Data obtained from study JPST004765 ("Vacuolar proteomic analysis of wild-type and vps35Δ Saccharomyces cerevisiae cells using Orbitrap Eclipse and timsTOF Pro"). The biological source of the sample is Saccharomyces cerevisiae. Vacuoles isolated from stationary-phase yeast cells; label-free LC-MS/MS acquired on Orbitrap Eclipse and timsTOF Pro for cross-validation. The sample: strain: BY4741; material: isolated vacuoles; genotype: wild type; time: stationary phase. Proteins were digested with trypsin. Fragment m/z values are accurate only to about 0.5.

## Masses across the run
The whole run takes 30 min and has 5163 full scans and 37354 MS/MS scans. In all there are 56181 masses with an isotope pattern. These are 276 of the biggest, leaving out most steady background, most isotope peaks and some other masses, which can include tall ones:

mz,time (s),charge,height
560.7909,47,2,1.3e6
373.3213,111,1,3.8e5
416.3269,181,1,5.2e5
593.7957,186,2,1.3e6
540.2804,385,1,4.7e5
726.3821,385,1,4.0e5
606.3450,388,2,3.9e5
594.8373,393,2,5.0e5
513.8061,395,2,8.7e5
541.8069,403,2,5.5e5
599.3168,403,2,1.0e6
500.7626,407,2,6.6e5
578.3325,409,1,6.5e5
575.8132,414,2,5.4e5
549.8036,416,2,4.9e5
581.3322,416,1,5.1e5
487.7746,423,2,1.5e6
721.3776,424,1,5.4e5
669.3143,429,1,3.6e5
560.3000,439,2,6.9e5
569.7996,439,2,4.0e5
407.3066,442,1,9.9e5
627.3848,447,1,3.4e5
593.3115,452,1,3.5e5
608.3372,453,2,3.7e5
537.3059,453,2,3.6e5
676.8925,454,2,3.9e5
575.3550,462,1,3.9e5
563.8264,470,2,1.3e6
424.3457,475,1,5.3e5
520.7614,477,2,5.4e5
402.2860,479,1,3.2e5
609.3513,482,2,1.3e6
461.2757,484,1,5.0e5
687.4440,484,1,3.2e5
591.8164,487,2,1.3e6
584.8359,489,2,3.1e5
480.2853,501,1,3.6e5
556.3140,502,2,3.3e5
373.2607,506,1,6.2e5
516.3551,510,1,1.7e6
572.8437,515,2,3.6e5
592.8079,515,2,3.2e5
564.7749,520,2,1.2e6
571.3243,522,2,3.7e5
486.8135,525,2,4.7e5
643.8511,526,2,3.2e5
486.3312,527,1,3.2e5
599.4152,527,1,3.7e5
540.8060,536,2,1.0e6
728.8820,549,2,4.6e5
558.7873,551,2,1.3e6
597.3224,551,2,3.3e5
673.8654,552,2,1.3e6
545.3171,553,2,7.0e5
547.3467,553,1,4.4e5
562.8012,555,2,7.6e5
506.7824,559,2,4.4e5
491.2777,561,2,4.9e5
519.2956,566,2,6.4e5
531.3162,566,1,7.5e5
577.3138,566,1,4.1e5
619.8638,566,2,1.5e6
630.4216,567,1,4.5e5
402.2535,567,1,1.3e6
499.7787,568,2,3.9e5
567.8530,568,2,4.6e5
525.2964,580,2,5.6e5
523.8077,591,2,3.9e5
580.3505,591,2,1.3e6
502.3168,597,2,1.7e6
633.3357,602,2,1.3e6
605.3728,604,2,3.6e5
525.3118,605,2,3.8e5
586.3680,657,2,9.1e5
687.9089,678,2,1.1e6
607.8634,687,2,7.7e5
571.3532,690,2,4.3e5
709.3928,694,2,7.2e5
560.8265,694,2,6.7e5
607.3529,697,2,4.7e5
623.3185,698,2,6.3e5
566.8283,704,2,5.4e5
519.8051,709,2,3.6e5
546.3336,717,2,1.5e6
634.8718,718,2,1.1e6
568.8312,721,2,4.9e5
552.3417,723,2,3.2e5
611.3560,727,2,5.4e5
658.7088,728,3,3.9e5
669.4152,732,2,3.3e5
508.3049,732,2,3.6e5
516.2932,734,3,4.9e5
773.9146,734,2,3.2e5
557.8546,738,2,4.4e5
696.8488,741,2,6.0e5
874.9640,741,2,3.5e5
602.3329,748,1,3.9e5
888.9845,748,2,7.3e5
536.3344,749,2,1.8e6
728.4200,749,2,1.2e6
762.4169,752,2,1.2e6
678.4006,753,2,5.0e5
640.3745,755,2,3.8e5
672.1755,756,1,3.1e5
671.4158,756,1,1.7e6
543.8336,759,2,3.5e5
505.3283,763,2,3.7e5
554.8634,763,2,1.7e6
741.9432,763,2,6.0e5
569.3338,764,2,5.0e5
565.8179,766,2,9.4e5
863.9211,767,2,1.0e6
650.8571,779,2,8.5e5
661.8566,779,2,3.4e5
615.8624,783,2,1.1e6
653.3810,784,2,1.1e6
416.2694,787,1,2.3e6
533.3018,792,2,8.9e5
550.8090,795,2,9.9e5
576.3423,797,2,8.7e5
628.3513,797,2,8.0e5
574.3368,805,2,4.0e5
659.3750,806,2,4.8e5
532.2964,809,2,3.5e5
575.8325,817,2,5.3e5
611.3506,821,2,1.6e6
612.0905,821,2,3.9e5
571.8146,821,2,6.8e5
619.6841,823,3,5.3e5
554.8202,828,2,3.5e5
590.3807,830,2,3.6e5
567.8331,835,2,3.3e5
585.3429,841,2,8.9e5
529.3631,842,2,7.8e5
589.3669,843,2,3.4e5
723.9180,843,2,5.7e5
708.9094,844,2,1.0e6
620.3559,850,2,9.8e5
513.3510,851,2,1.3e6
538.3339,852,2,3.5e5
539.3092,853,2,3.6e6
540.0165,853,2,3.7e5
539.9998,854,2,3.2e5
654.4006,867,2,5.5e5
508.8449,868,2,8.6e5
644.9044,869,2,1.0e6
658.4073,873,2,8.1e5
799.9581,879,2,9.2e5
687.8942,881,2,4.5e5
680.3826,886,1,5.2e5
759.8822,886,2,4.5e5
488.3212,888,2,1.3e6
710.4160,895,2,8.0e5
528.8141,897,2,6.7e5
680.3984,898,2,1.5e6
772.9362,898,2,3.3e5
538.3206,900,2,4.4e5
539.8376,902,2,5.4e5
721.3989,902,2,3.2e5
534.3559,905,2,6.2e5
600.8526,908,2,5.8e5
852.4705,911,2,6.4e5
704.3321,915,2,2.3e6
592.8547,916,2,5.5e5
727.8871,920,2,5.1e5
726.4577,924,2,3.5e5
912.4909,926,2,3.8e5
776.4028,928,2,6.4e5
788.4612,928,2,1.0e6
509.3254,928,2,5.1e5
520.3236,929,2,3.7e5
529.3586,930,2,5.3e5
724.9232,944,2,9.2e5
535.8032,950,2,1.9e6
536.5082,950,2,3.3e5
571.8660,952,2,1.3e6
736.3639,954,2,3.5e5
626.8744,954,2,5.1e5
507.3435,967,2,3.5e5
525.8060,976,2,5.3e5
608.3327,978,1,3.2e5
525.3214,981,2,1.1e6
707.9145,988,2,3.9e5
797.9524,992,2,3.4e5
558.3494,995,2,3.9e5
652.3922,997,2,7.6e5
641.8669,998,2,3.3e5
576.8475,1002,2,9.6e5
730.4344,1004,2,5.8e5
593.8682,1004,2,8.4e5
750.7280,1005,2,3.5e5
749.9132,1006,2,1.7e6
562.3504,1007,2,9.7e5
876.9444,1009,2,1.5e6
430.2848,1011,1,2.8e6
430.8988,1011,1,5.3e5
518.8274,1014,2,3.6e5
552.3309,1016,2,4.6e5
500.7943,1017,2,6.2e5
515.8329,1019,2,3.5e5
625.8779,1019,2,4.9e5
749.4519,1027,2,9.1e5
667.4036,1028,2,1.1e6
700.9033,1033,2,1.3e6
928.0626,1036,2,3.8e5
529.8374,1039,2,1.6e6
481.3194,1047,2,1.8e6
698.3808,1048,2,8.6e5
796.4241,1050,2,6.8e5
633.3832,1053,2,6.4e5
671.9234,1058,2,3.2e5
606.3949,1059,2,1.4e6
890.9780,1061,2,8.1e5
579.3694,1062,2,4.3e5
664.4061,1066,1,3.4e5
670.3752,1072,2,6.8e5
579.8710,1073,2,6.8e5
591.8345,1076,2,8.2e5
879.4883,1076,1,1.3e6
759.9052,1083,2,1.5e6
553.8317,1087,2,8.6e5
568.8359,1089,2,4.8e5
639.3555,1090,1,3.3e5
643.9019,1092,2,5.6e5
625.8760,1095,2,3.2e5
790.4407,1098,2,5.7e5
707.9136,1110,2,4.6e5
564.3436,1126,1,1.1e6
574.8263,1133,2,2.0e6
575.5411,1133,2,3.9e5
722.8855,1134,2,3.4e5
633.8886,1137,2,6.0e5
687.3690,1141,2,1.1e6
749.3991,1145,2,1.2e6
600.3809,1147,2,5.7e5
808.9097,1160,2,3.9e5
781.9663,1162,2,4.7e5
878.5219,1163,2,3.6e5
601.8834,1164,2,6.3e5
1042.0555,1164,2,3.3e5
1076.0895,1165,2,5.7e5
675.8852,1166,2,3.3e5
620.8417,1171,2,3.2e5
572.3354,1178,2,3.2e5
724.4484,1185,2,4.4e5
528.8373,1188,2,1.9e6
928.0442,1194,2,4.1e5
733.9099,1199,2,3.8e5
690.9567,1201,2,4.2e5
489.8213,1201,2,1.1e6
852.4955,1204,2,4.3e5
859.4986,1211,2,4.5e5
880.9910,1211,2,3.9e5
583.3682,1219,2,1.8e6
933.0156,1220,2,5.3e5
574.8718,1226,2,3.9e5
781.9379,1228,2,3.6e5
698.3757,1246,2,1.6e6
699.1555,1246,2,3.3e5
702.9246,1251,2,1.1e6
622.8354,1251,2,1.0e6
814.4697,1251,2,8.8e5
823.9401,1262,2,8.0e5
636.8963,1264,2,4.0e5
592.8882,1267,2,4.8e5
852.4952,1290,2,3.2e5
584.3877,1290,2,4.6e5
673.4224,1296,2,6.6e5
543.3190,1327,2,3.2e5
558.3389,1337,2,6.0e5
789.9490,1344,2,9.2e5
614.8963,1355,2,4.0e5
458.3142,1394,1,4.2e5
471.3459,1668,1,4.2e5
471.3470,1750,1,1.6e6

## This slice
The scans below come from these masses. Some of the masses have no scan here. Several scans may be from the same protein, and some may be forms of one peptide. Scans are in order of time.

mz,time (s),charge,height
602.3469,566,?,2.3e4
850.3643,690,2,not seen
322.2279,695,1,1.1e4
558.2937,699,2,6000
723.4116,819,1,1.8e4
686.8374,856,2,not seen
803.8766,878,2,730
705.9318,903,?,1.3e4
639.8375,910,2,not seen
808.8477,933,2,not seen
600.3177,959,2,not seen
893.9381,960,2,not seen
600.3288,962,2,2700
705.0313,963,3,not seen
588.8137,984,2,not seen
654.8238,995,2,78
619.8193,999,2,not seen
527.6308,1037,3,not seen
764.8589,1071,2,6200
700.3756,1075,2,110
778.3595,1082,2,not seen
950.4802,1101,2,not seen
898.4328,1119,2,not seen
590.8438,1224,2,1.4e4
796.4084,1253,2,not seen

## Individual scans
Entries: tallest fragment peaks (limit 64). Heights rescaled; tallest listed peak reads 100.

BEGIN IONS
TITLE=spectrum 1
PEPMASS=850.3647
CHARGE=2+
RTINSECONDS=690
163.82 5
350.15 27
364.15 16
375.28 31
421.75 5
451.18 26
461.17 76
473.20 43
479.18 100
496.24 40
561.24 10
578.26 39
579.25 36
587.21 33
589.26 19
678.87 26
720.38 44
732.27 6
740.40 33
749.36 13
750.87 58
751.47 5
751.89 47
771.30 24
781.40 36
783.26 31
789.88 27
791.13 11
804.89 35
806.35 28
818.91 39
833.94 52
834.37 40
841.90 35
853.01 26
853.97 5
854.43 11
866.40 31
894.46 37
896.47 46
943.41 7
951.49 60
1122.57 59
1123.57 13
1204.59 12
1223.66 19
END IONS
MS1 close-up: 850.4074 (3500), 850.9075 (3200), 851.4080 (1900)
Annotated peaks:
479.18,b4
461.17,b4-H2O
951.49,y9
1122.57,y11
578.26,b5
894.46,y8
740.40,y6
375.28,y3
806.35,b8
350.15,b3
451.18,a4
749.36,b7
1123.57,y11 iso1
1204.59,y12-NH3
561.24,b5-NH3
943.41,b10-NH3
732.27,b7-NH3
Interpretation: DM[+15.9949]SEVGNGPGSYDISR
Probability correct: 90%
From: Iron transporter FTH1 (FTH1, P38310)

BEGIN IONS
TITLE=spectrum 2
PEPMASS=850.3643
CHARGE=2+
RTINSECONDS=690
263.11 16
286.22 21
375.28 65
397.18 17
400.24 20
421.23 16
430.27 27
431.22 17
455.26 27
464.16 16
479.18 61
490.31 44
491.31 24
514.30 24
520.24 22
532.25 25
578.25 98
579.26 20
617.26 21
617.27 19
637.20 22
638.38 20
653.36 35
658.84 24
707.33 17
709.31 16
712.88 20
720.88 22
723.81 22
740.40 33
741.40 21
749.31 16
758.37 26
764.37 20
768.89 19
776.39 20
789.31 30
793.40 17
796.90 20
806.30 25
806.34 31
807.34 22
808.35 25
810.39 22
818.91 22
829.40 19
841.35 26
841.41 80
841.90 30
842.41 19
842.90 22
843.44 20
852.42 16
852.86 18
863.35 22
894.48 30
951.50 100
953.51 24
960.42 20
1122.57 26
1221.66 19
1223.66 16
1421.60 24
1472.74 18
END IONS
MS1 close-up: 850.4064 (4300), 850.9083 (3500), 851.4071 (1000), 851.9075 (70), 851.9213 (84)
Same precursor as scan 1 and at about the same time. Recurring here: that scan's b5, b7, b8, y3, y6, y8, y9 and y11.
Annotated peaks:
951.50,y9
578.25,b5
841.41,precursor-H2O^2
375.28,y3
479.18,b4
490.31,y4
653.36,y5
740.40,y6
806.34,b8
789.31,b8-NH3
894.48,y8
1122.57,y11
1421.60,b14-NH3
617.26,b6-H2O
960.42,b10
579.26,b5 iso1
1221.66,y12
263.11,b2
749.31,b7
Interpretation: DM[+15.9949]SEVGNGPGSYDISR
Probability correct: 99%
From: Iron transporter FTH1 (FTH1, P38310)

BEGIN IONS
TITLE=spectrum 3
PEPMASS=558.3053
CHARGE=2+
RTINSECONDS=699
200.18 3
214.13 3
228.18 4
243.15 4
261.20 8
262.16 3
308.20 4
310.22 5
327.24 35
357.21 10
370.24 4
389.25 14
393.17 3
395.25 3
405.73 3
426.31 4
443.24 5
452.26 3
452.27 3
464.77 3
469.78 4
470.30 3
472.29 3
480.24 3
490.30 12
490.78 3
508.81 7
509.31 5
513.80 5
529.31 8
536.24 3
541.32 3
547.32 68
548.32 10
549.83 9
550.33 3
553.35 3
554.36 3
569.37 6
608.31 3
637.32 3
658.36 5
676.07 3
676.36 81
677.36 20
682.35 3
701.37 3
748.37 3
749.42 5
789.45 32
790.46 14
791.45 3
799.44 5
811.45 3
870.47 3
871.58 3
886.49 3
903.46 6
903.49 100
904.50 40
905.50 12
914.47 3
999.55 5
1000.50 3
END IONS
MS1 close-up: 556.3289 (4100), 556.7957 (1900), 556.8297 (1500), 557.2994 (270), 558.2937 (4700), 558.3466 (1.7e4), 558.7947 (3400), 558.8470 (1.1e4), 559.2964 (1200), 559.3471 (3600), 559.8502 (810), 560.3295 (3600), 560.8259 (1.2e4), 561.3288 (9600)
Annotated peaks:
903.49,y10
676.36,y8
547.32,y7
904.50,y10 iso1
327.24,b3
789.45,y9
677.36,y8 iso1
389.25,y5
790.46,y9 iso1
490.30,y6
548.32,y7 iso1
261.20,y3
529.31,y7-H2O
508.81,y11^2
569.37,b5
999.55,y11-NH3
310.22,b3-NH3
658.36,y8-H2O
243.15,y3-H2O
886.49,y10-NH3
1000.50,y11-NH3 iso1
608.31,b6-H2O
472.29,y6-H2O
452.27,y10^2
395.25,y9^2
541.32,a5
Interpretation: VINLEGTGAGGK
Probability correct: 99%
From: Vacuolar membrane protease (PFF1, P38244) (or a close relative)

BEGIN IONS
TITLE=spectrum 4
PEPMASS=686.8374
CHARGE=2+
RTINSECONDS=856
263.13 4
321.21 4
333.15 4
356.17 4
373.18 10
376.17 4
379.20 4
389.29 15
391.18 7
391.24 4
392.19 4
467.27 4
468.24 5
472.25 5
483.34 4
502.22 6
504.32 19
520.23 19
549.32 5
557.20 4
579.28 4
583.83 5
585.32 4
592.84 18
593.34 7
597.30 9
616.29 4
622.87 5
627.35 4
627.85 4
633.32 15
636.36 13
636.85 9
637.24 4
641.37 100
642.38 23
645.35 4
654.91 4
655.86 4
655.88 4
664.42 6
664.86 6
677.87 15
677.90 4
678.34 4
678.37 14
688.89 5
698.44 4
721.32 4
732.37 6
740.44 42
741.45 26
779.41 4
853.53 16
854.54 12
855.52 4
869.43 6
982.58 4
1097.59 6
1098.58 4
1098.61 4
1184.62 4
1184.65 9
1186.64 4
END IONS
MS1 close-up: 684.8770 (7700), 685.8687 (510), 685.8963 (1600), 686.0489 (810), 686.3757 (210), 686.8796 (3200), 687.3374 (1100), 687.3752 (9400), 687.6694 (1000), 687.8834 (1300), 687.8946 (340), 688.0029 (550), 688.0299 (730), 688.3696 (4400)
Annotated peaks:
641.37,y6
740.44,y7
741.45,y7 iso1
642.38,y6 iso1
520.23,b4
504.32,y5
853.53,y8
633.32,b5
677.87,precursor-H2O^2
389.29,y4
321.21,y6^2
Interpretation: VEYKIVHDDPAS
Probability correct: 99%
From: Imitation switch two complex protein 1 (ITC1, P53125)

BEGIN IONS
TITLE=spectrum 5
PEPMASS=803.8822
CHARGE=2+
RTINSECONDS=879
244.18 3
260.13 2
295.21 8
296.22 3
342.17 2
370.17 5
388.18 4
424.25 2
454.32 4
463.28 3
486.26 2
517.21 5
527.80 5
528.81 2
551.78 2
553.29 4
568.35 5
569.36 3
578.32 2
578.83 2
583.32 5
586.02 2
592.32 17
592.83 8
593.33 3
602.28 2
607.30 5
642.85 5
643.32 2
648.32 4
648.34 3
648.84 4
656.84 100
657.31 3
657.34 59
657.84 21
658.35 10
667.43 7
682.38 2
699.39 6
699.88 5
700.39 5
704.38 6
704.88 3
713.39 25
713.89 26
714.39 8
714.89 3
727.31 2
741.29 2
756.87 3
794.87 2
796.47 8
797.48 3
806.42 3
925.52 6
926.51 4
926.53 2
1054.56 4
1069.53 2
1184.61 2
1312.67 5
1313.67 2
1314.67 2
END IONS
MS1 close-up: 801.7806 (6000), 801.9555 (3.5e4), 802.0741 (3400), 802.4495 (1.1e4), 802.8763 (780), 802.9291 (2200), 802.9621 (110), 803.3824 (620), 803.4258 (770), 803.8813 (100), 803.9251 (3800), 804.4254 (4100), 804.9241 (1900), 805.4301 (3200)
Annotated peaks:
656.84,b11^2
713.39,b12^2
592.32,b10^2
796.47,b7
295.21,y2
667.43,b6
925.52,b8
568.35,b5
1312.67,b11
1054.56,b9
454.32,b4
926.51,b8 iso1
553.29,y4
797.48,b7 iso1
244.18,b2
1313.67,b11 iso1
424.25,y3
682.38,y5
Interpretation: SRPLNVEEEEEIY
Probability correct: 99%
From: Iron transporter FTH1 (FTH1, P38310)

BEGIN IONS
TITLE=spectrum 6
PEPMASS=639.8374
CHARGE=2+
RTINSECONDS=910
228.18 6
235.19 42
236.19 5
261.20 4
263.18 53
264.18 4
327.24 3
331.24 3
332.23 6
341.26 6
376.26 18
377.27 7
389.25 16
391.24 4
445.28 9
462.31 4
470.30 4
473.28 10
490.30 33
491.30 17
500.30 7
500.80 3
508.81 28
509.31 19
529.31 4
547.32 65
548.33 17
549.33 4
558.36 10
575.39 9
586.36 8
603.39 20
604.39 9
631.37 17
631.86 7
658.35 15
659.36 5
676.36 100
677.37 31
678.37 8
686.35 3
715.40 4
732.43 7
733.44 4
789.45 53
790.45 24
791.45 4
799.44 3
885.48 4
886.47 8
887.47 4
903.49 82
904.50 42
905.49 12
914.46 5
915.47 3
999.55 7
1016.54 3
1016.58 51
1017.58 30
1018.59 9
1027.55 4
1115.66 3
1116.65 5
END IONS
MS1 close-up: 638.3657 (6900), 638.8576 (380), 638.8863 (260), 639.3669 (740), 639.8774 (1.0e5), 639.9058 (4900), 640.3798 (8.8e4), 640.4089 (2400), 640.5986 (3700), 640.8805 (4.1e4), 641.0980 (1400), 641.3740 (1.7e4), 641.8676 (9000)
Compared with scan 3, the neutral mass is about 163.06 Da heavier. The peaks in common include scan 3's y3, y5, y7, y8, y9, y10 and y11^2. Shifted by that mass: scan 3's b5 to 732.43 (b6 here).
Annotated peaks:
676.36,y8
903.49,y10
547.32,y7
263.18,b2
789.45,y9
1016.58,y11
235.19,a2
904.50,y10 iso1
490.30,y6 or b4
677.37,y8 iso1
1017.58,y11 iso1
508.81,y11^2
790.45,y9 iso1
603.39,b5
376.26,b3
548.33,y7 iso1
389.25,y5
658.35,y8-H2O
473.28,b4-NH3 or y6-NH3
558.36,y12^2
1018.59,b10
575.39,a5
604.39,b5 iso1
586.36,b5-NH3
886.47,y10-NH3
732.43,b6
999.55,y11-NH3
332.23,y4
885.48,y10-H2O
261.20,y3
715.40,b6-NH3
462.31,a4
529.31,y7-H2O
733.44,b6 iso1
887.47,y10-NH3 iso1
Interpretation: YVINLEGTGAGGK
Probability correct: 99%
From: Vacuolar membrane protease (PFF1, P38244) (or a close relative)

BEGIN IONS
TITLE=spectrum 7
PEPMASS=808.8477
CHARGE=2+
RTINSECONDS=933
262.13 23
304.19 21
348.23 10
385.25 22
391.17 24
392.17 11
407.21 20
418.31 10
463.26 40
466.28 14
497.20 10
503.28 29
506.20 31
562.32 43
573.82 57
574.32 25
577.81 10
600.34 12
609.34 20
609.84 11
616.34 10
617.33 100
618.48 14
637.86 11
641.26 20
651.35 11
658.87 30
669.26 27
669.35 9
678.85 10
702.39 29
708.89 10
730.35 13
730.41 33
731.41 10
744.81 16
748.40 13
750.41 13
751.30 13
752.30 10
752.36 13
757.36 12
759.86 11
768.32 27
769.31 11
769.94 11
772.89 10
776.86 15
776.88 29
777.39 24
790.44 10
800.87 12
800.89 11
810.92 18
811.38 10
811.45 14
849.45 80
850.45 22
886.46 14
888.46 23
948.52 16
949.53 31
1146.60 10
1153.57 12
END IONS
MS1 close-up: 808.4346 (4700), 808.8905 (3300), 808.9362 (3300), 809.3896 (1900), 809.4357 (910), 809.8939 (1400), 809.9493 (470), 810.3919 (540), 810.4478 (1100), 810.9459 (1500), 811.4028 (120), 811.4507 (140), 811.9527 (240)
Annotated peaks:
849.45,y7
562.32,y5
463.26,y4
506.20,b4
669.26,b5
768.32,b6
391.17,b3
262.13,b2
850.45,y7 iso1
641.26,a5
948.52,y8
730.35,y6-H2O
750.41,b6-H2O
748.40,y6
769.31,b6 iso1
348.23,y3
Interpretation: NM[+15.9949]EDYVTWVDNSK
Probability correct: 99%
From: U3 small nucleolar ribonucleoprotein protein IMP3 (IMP3, P32899)

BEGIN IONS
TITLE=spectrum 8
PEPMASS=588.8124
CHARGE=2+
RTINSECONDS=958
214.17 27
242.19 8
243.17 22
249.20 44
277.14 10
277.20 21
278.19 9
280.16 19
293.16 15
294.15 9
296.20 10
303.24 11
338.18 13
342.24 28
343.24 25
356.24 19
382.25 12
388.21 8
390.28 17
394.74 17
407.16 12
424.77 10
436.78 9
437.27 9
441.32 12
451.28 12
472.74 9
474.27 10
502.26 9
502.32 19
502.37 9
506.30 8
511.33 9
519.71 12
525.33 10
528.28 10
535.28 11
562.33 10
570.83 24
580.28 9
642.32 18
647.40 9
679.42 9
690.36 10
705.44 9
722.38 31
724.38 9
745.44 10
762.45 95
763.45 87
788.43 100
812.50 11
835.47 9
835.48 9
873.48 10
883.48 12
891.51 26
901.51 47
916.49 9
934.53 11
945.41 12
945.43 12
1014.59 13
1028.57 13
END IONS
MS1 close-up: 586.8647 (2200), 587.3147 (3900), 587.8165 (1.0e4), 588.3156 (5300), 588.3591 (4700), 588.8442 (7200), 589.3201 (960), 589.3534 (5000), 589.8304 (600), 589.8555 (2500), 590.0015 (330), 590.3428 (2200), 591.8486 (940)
Annotated peaks:
722.38,y6
342.24,b3
243.17,b2
277.20,y2-NH3
390.28,y3-NH3
883.48,b8
407.16,y3
934.53,y8
835.47,y7
437.27,b4-H2O
Interpretation: LEVIADELM[+15.9949]K
Probability correct: 90%
From: Imitation switch two complex protein 1 (ITC1, P53125)

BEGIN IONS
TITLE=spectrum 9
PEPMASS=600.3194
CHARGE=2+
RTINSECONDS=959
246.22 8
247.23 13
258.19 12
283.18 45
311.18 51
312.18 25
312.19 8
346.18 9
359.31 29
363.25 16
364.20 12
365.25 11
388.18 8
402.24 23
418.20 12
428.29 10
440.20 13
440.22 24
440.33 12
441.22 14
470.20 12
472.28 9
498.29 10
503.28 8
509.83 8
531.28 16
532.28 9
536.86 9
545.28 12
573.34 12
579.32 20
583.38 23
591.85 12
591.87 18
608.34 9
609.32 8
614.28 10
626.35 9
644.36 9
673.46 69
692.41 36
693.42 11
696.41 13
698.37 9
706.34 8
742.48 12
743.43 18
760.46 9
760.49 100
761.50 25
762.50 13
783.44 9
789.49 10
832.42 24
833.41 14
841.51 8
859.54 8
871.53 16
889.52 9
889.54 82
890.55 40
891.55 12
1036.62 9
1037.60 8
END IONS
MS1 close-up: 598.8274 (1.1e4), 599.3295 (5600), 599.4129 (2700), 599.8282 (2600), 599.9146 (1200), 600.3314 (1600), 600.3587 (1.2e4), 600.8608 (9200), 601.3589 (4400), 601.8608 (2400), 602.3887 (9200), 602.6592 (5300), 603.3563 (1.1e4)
Annotated peaks:
760.49,y7
889.54,y8
673.46,y6
311.18,b2
283.18,a2
890.55,y8 iso1
359.31,y3
761.50,y7 iso1
440.22,b3
743.43,y7-NH3
871.53,y8-H2O
742.48,y7-H2O
614.28,b5
1036.62,y9
472.28,y4
246.22,y2
841.51,b7
509.83,y9-H2O^2
1037.60,y9 iso1
Interpretation: YFESSNILVK
Probability correct: 99%
From: Vacuolar membrane protease (PFF1, P38244) (or a close relative)

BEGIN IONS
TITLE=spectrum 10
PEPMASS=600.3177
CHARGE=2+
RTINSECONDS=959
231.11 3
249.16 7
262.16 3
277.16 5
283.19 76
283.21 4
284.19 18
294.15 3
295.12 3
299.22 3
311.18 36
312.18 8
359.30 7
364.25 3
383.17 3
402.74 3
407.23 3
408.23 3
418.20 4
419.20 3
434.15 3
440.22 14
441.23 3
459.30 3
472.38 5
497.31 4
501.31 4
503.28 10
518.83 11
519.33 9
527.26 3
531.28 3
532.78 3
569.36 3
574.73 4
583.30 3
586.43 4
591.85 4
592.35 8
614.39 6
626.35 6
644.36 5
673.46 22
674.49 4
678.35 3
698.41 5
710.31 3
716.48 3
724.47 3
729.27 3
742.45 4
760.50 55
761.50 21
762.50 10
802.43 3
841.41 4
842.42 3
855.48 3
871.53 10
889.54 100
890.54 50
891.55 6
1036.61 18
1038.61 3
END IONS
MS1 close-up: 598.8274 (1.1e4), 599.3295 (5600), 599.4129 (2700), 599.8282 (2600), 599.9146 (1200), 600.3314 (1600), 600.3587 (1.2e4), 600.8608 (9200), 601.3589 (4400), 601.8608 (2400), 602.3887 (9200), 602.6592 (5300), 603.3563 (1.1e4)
Same precursor as scan 9 and at about the same time. Recurring here: scan 9's b5, b7, y3, y4, y6, y7, y8 and y9.
Annotated peaks:
889.54,y8
283.19,a2
760.50,y7
890.54,y8 iso1
311.18,b2
673.46,y6
761.50,y7 iso1
1036.61,y9
440.22,b3
518.83,y9^2
871.53,y8-H2O
359.30,y3
614.39,b5
472.38,y4
841.41,b7
742.45,y7-H2O
586.43,y5
674.49,y6 iso1
441.23,b3 iso1
569.36,y5-NH3
527.26,b4
710.31,b6-H2O
Interpretation: YFESSNILVK
Probability correct: 99%
From: Vacuolar membrane protease (PFF1, P38244) (or a close relative)

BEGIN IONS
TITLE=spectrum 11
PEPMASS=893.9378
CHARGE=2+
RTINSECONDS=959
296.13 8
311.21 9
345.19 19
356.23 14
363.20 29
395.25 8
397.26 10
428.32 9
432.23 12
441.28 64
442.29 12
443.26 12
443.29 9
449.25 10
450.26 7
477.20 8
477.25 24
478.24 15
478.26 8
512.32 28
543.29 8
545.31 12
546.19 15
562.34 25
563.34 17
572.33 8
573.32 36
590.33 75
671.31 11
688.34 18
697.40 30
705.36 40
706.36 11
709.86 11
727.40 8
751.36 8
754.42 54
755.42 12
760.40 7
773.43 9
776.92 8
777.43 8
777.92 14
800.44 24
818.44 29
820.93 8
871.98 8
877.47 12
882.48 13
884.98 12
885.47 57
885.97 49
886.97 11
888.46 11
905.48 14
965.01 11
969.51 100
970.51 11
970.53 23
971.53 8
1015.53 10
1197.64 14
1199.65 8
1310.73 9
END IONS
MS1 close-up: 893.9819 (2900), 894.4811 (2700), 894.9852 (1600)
Annotated peaks:
969.51,y10
590.33,b5
441.28,y4
754.42,y8
705.36,b6
573.32,b5-NH3
697.40,y7
818.44,b7
363.20,b3
512.32,y5
562.34,a5
477.25,b4
800.44,b7-H2O
345.19,b3-H2O
688.34,b6-NH3
1197.64,y12
905.48,b8
882.48,y9
877.47,a8
442.29,y4 iso1
884.98,precursor-H2O^2
755.42,y8 iso1
970.51,y10 iso1
888.46,b8-NH3
706.36,b6 iso1
1015.53,b9-H2O
449.25,a4
1310.73,y13
572.33,b5-H2O
776.92,y15^2
Interpretation: FSQNIDLSQGNAASVHV
Probability correct: 99%
From: Vacuolar membrane protease (PFF1, P38244) (or a close relative)

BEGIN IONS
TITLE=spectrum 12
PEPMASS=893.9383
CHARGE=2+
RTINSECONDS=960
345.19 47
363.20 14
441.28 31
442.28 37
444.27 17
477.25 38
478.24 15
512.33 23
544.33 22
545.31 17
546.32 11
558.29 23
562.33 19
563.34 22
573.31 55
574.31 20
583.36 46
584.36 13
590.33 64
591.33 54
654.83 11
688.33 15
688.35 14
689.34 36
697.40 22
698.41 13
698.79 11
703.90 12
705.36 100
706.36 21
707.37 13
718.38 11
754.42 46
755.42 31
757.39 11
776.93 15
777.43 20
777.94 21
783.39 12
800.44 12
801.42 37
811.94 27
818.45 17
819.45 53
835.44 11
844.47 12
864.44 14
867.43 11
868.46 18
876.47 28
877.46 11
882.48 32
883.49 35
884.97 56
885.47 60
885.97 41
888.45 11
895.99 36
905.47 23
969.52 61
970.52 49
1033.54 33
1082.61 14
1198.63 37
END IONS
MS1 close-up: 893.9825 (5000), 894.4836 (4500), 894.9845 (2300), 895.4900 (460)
Same precursor as scan 11 and at about the same time. Recurring here: scan 11's b8, y4, y5, y7, y8, y9, y10 and y15^2.
Annotated peaks:
705.36,b6
590.33,b5
969.52,y10
884.97,precursor-H2O^2
573.31,b5-NH3
345.19,b3-H2O
583.36,y6
754.42,y8
477.25,b4
801.42,b7-NH3
1033.54,b9
882.48,y9
441.28,y4
905.47,b8
512.33,y5
697.40,y7
706.36,b6 iso1
574.31,b5-NH3 iso1
562.33,a5
818.45,b7
688.33,b6-NH3
776.93,y15^2
478.24,b4 iso1
864.44,y9-H2O
363.20,b3
1082.61,y11
584.36,y6 iso1
698.41,y7 iso1
800.44,b7-H2O
888.45,b8-NH3
835.44,b16^2
Interpretation: FSQNIDLSQGNAASVHV
Probability correct: 99%
From: Vacuolar membrane protease (PFF1, P38244) (or a close relative)

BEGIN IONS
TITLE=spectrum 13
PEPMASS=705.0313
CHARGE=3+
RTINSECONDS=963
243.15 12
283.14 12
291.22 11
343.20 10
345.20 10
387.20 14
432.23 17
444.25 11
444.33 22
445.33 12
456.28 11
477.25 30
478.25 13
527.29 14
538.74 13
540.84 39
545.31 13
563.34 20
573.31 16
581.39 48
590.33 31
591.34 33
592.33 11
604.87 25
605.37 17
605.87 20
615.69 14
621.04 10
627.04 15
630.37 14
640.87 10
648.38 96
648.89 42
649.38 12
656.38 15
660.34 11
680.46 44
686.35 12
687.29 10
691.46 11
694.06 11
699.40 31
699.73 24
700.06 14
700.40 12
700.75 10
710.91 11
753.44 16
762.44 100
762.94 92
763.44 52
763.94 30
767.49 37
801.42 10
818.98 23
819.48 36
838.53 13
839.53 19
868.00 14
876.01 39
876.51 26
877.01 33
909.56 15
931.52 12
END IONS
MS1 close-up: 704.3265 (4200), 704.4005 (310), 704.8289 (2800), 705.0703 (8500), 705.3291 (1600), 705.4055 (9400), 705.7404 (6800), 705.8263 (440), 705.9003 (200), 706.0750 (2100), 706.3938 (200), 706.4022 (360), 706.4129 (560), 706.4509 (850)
Against scan 12, this peptide measures about 326.21 Da heavier. Recurring here: scan 12's b4 and b5. Moved by the same mass: that scan's y4 to 767.49 (y7 here), y5 to 838.53 (y8 here), y6 to 909.56 (y9 here).
Annotated peaks:
762.44,y15^2
648.38,y13^2
581.39,y5
680.46,y6
876.01,y17^2
540.84,y11^2
767.49,y7
590.33,b5
699.40,precursor-H2O^3
477.25,b4
604.87,y12^2
818.98,y16^2
444.33,y4
563.34,y5-H2O
573.31,b5-NH3
909.56,y9
838.53,y8
478.25,b4 iso1
291.22,y5^2
345.20,y3 or b3-H2O
801.42,b7-NH3
Interpretation: FSQNIDLSQGNAASVHVLGR
Probability correct: 99%
From: Vacuolar membrane protease (PFF1, P38244) (or a close relative)

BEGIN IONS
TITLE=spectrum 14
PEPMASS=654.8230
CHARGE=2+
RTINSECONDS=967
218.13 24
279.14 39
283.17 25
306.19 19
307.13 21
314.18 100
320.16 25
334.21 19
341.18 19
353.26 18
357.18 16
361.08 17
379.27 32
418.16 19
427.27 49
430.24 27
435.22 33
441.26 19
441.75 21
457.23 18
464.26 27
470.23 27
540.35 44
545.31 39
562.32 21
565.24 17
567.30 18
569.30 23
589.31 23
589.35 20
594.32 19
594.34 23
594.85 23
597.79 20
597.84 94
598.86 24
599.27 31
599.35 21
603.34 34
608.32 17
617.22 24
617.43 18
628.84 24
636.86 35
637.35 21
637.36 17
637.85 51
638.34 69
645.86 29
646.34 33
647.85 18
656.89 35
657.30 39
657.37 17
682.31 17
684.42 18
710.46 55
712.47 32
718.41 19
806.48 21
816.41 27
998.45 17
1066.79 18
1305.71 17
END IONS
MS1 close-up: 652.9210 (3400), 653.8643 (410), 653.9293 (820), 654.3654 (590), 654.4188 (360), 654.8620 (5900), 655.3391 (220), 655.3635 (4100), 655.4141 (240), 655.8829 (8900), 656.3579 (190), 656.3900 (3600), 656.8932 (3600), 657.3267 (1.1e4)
Annotated peaks:
314.18,y3
597.84,y11^2
638.34,b6-H2O
710.46,y7
427.27,y4
540.35,y5
599.27,b5
645.86,precursor-H2O^2
470.23,b4
341.18,b3
Interpretation: NPEEEGLLLSAH
Probability correct: 99%
From: Vacuolar membrane protease (PFF1, P38244) (or a close relative)

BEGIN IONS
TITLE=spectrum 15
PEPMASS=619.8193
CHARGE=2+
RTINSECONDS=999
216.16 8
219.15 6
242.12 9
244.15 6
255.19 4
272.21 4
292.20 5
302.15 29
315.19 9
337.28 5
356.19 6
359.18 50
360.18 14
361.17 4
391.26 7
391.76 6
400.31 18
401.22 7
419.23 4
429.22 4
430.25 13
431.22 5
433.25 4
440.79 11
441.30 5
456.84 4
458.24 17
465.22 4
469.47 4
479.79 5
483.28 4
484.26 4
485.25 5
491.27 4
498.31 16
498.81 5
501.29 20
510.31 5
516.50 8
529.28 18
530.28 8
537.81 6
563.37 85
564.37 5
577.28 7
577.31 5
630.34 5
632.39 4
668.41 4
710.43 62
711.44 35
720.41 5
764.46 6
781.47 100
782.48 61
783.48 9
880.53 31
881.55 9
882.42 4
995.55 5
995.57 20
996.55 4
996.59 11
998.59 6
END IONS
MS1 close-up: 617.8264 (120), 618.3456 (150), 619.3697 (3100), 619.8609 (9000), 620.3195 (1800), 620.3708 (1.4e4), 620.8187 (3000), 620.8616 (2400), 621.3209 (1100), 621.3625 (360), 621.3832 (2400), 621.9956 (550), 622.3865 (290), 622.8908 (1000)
Annotated peaks:
781.47,y6
563.37,y4
710.43,y5
782.48,y6 iso1
359.18,b3
711.44,y5 iso1
880.53,y7
501.29,a5
995.57,y8
529.28,b5
400.31,y3
458.24,b4
498.31,y8^2
360.18,b3 iso1
430.25,a4
440.79,y7^2
881.55,y7 iso1
216.16,a2
530.28,b5 iso1
391.26,y6^2
764.46,y6-NH3
244.15,b2
564.37,y4 iso1
996.55,y8 iso1
272.21,y2
255.19,y2-NH3
Interpretation: GWDVAFYKPR
Probability correct: 99%
From: Vacuolar membrane protease (PFF1, P38244) (or a close relative)

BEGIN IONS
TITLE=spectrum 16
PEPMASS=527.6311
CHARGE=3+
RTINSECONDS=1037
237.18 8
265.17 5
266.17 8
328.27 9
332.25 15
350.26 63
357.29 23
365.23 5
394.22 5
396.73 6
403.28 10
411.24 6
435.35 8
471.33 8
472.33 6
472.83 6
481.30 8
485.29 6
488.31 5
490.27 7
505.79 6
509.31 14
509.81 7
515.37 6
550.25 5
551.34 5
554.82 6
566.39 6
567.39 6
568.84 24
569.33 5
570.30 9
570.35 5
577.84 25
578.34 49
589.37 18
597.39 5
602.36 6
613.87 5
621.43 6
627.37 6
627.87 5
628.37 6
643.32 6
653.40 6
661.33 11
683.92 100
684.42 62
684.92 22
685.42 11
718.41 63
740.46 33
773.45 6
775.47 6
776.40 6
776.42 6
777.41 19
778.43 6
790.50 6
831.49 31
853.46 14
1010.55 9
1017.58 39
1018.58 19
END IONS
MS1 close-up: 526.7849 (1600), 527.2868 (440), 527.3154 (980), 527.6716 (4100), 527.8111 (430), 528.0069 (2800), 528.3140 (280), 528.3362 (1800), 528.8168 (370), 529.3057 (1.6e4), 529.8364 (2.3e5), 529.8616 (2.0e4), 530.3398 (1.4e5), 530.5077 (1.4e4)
Annotated peaks:
683.92,y12^2
1017.58,y9
740.46,y13^2
577.84,y10^2
568.84,y10-H2O^2
357.29,y3
1018.58,y9 iso1
509.31,y9^2
661.33,b6 or b12^2
328.27,b3
471.33,y4
773.45,y7
790.50,b7-H2O
627.37,y11^2
Interpretation: TLLVHPFTNSNPLK
Probability correct: 99%
From: Vacuolar membrane protease (PFF1, P38244) (or a close relative)

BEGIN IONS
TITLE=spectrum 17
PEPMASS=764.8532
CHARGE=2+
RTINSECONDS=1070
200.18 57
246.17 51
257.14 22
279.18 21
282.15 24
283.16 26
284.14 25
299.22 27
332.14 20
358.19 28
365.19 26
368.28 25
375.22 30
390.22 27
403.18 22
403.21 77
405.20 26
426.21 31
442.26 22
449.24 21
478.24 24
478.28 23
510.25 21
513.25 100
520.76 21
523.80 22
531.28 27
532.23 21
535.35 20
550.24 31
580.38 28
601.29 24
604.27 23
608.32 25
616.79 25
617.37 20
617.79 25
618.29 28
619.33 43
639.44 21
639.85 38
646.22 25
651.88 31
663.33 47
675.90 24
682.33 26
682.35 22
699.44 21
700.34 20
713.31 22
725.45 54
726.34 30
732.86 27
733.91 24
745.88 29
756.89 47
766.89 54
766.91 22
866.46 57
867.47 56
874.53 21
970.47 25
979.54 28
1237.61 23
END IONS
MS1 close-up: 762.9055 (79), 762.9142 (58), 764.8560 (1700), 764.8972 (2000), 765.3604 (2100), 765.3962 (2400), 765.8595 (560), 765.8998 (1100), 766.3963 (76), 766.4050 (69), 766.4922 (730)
Annotated peaks:
403.21,b3
866.46,y7
246.17,a2
663.33,b5
550.24,b4
375.22,a3
979.54,y8
1237.61,y10-H2O
535.35,y4
Interpretation: C[+57.0215]LEM[+15.9949]LESDQIFK
Probability correct: 90%
From: Regulator of V-ATPase in vacuolar membrane protein 2 (RAV2, Q03956)

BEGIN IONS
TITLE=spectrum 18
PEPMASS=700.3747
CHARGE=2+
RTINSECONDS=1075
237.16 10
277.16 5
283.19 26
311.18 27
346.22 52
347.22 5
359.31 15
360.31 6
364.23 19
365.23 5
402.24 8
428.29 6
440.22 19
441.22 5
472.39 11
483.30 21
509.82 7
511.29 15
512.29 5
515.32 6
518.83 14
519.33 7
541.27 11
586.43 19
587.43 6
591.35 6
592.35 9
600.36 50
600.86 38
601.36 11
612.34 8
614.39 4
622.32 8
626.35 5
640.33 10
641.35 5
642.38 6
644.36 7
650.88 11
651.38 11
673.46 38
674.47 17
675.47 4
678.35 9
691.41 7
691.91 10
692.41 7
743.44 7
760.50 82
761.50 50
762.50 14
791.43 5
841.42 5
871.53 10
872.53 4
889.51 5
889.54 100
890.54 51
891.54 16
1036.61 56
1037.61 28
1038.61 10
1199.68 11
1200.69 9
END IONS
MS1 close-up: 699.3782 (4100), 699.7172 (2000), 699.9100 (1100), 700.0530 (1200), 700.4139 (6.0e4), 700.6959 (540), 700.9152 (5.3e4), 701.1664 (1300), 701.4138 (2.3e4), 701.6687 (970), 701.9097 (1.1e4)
Relative to scan 9, this peptide measures about 200.11 Da heavier. Shared peaks include scan 9's y3, y4, y6, y7, y8 and y9. Moved by the same mass: that scan's b2 to 511.29 (b4 here), b3 to 640.33 (b5 here).
Annotated peaks:
889.54,y8
760.50,y7
1036.61,y9
346.22,b3-H2O
890.54,y8 iso1
600.36,y10^2
761.50,y7 iso1
673.46,y6
1037.61,y9 iso1
483.30,a4
364.23,b3
586.43,y5
674.47,y6 iso1
511.29,b4
359.31,y3
518.83,y9^2
1199.68,y10
650.88,y11^2
472.39,y4
871.53,y8-H2O
640.33,b5
1200.69,y10 iso1
622.32,b5-H2O
612.34,a5
743.44,y7-NH3
509.82,y9-H2O^2
691.41,precursor-H2O^2
591.35,y10-H2O^2
587.43,y5 iso1
365.23,b3 iso1
512.29,b4 iso1
641.35,b5 iso1
Interpretation: VTYFESSNILVK
Probability correct: 99%
From: Vacuolar membrane protease (PFF1, P38244) (or a close relative)

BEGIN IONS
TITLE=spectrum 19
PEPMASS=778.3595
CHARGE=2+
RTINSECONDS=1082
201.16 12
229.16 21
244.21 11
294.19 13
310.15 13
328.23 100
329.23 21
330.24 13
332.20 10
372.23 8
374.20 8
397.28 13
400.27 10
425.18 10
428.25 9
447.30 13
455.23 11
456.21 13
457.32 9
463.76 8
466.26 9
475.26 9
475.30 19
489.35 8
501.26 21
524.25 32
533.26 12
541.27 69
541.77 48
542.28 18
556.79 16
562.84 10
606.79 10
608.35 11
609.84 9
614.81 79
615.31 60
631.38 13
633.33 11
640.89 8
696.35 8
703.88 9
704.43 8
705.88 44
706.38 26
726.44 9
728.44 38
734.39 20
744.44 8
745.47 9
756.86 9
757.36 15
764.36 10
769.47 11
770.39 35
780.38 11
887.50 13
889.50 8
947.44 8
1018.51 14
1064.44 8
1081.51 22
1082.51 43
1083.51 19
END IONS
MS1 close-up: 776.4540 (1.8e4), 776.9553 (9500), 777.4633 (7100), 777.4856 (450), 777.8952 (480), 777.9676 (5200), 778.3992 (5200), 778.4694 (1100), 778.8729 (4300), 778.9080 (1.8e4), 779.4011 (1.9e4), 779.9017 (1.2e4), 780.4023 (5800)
Annotated peaks:
328.23,b3
614.81,y10^2
541.27,y9^2
1081.51,y9
229.16,b2
475.30,b4
294.19,y2
310.15,b3-H2O
447.30,a4
201.16,a2
769.47,precursor-H2O^2
608.35,y5-H2O
428.25,y7^2
1064.44,y9-NH3
Interpretation: DLVFPEDNNFAM[+15.9949]K
Probability correct: 90%
From: Regulator of V-ATPase in vacuolar membrane protein 2 (RAV2, Q03956)

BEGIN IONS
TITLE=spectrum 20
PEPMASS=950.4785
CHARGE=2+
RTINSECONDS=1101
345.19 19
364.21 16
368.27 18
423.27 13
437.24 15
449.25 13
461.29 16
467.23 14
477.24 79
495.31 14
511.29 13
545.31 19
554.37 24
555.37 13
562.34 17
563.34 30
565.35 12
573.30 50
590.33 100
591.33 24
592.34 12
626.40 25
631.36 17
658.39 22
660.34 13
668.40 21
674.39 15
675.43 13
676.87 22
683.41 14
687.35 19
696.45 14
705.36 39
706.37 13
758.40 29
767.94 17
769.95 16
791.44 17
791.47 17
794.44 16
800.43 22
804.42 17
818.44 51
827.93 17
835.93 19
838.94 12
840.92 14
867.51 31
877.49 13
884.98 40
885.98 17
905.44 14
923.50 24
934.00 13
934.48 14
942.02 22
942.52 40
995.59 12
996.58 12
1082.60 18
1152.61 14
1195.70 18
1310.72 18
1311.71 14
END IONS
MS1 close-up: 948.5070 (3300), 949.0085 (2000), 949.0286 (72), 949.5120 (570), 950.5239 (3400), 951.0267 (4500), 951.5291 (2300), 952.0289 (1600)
Compared with scan 12, the neutral mass is about 113.08 Da heavier. The peaks in common include scan 12's b4, b5, b6, b7 and b8. Shifted by that mass: scan 12's y4 to 554.37 (y5 here), y6 to 696.45 (y7 here), y8 to 867.51 (y9 here), y9 to 995.59 (y10 here), y10 to 1082.60 (y11 here).
Annotated peaks:
590.33,b5
477.24,b4
818.44,b7
573.30,b5-NH3
884.98,b17^2
705.36,b6
867.51,y9
554.37,y5
591.33,b5 iso1
800.43,b7-H2O
687.35,b6-H2O
345.19,b3-H2O
1082.60,y11
1195.70,y12
1310.72,y13
368.27,y3
562.34,a5
467.23,y4
696.45,y7
905.44,b8
1311.71,y13 iso1
877.49,a8
706.37,b6 iso1
449.25,a4 or y4-H2O
995.59,y10
Interpretation: FSQNIDLSQGNAASVHVL
Probability correct: 99%
From: Vacuolar membrane protease (PFF1, P38244) (or a close relative)

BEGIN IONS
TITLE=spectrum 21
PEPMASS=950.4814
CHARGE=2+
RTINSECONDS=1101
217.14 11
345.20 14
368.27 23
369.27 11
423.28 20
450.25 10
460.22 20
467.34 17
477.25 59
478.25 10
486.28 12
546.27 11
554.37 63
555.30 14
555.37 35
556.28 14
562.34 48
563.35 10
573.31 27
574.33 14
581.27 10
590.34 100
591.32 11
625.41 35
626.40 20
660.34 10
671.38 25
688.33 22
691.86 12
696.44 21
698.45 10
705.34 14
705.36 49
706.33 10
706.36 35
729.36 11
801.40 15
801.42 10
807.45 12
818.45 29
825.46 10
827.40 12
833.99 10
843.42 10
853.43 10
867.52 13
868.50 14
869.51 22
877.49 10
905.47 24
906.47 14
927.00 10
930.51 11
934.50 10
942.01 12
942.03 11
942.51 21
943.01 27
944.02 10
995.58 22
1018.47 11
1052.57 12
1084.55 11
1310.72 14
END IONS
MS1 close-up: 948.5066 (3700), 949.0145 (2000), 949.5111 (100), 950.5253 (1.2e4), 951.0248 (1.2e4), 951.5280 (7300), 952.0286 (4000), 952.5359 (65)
The same precursor as scan 20 and at about the same time. Shared peaks include that scan's b8, y3, y4, y5, y7, y9, y10 and y13.
Annotated peaks:
590.34,b5
554.37,y5
477.25,b4
705.36,b6
562.34,a5
625.41,y6
818.45,b7
573.31,b5-NH3
905.47,b8
368.27,y3
688.33,b6-NH3
995.58,y10
696.44,y7
460.22,b4-NH3
467.34,y4
801.40,b7-NH3
345.20,b3-H2O
906.47,b8 iso1
1310.72,y13
555.30,y5 iso1
867.52,y9
591.32,b5 iso1
217.14,b2-H2O
706.33,b6 iso1
877.49,a8
478.25,b4 iso1
Interpretation: FSQNIDLSQGNAASVHVL
Probability correct: 99%
From: Vacuolar membrane protease (PFF1, P38244) (or a close relative)

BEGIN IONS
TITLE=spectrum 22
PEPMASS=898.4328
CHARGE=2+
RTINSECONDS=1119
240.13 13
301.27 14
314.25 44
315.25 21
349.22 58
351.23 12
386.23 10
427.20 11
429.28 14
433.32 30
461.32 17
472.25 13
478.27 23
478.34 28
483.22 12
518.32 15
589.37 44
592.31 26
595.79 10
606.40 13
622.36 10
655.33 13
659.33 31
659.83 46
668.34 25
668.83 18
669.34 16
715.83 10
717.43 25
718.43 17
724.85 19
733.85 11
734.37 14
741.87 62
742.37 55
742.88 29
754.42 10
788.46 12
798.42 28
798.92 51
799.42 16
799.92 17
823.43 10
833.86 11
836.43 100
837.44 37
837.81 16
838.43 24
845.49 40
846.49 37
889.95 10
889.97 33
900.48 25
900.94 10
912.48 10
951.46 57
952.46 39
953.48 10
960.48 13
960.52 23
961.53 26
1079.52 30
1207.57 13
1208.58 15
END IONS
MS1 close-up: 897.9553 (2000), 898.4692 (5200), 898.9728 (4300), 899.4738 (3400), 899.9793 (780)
Annotated peaks:
836.43,y7
741.87,y12^2
349.22,y3
951.46,y8
314.25,b3
589.37,b5
845.49,b7
952.46,y8 iso1
837.44,y7 iso1
1079.52,y9
433.32,a4
478.34,y4
798.42,y13^2
592.31,y5
717.43,b6
668.34,y11^2
960.52,b8
461.32,b4
1207.57,y10
Interpretation: SILFQQQDPFNESSR
Probability correct: 99%
From: Vacuolar membrane protease (PFF1, P38244) (or a close relative)

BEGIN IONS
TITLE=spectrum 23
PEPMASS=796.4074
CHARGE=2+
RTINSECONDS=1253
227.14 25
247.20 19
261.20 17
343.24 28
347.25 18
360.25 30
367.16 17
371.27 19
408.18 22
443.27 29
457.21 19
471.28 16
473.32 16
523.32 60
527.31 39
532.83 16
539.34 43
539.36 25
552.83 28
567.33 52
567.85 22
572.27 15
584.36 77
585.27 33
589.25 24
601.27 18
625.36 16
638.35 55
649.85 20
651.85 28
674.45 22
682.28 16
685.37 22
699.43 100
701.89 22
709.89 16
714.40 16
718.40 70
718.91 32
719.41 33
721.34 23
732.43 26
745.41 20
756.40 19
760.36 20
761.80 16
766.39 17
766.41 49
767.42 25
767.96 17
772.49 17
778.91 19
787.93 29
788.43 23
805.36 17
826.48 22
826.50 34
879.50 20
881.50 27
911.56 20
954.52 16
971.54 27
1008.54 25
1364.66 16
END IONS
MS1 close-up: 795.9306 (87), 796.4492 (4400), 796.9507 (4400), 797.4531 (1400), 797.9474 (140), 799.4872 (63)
Annotated peaks:
584.36,b5
718.40,y11^2
523.32,y4
638.35,y5
567.33,b5-NH3
766.41,y6
826.50,b7
585.27,b5 iso1
360.25,y3
443.27,a4
343.24,b3
767.42,y6 iso1
1008.54,y8
685.37,a6
879.50,y7
261.20,y2
767.96,y12^2
471.28,b4
625.36,y10^2
954.52,b8
Interpretation: GVWQLELQDYVNK
Probability correct: 99%
From: Iron transporter FTH1 (FTH1, P38310)

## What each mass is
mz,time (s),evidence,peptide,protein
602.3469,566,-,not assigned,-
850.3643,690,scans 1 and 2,DM[+15.9949]SEVGNGPGSYDISR,FTH1
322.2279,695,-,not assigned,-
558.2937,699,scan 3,VINLEGTGAGGK,PFF1 (or a close relative)
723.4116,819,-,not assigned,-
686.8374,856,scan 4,VEYKIVHDDPAS,ITC1
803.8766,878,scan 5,SRPLNVEEEEEIY,FTH1
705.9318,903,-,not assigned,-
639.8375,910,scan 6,YVINLEGTGAGGK,PFF1 (or a close relative)
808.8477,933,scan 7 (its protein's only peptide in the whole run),NM[+15.9949]EDYVTWVDNSK,IMP3 (rests on one peptide)
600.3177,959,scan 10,YFESSNILVK,PFF1 (or a close relative)
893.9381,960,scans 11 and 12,FSQNIDLSQGNAASVHV,PFF1 (or a close relative)
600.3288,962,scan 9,YFESSNILVK,PFF1 (or a close relative)
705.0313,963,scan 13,FSQNIDLSQGNAASVHVLGR,PFF1 (or a close relative)
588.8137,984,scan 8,LEVIADELM[+15.9949]K,ITC1
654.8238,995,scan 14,NPEEEGLLLSAH,PFF1 (or a close relative)
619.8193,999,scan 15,GWDVAFYKPR,PFF1 (or a close relative)
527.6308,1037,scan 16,TLLVHPFTNSNPLK,PFF1 (or a close relative)
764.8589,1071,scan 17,C[+57.0215]LEM[+15.9949]LESDQIFK,RAV2
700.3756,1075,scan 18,VTYFESSNILVK,PFF1 (or a close relative)
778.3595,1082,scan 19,DLVFPEDNNFAM[+15.9949]K,RAV2
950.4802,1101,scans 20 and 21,FSQNIDLSQGNAASVHVL,PFF1 (or a close relative)
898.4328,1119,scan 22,SILFQQQDPFNESSR,PFF1 (or a close relative)
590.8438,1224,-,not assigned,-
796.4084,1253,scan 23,GVWQLELQDYVNK,FTH1

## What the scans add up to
- Scans 1, 2, 5 and 23: 3 peptides of Iron transporter FTH1 (FTH1, P38310). These scans cover residues 91-103, 312-324 and 329-344 of its 465 residues.
- Scans 3, 6, 9, 10, 11, 12, 13, 14, 15, 16, 18, 20, 21 and 22: 11 peptides of Vacuolar membrane protease (PFF1, P38244). These scans cover residues 111-125, 129-140, 145-156, 221-233, 287-296, 710-723 and 726-745 of its 976 residues. Each could also come from a close relative.
- Scans 4 and 8: 2 peptides of Imitation switch two complex protein 1 (ITC1, P53125). These scans cover residues 527-538 and 1123-1132 of its 1264 residues.
- Scans 17 and 19: 2 peptides of Regulator of V-ATPase in vacuolar membrane protein 2 (RAV2, Q03956). These scans cover residues 49-60 and 174-186 of its 351 residues.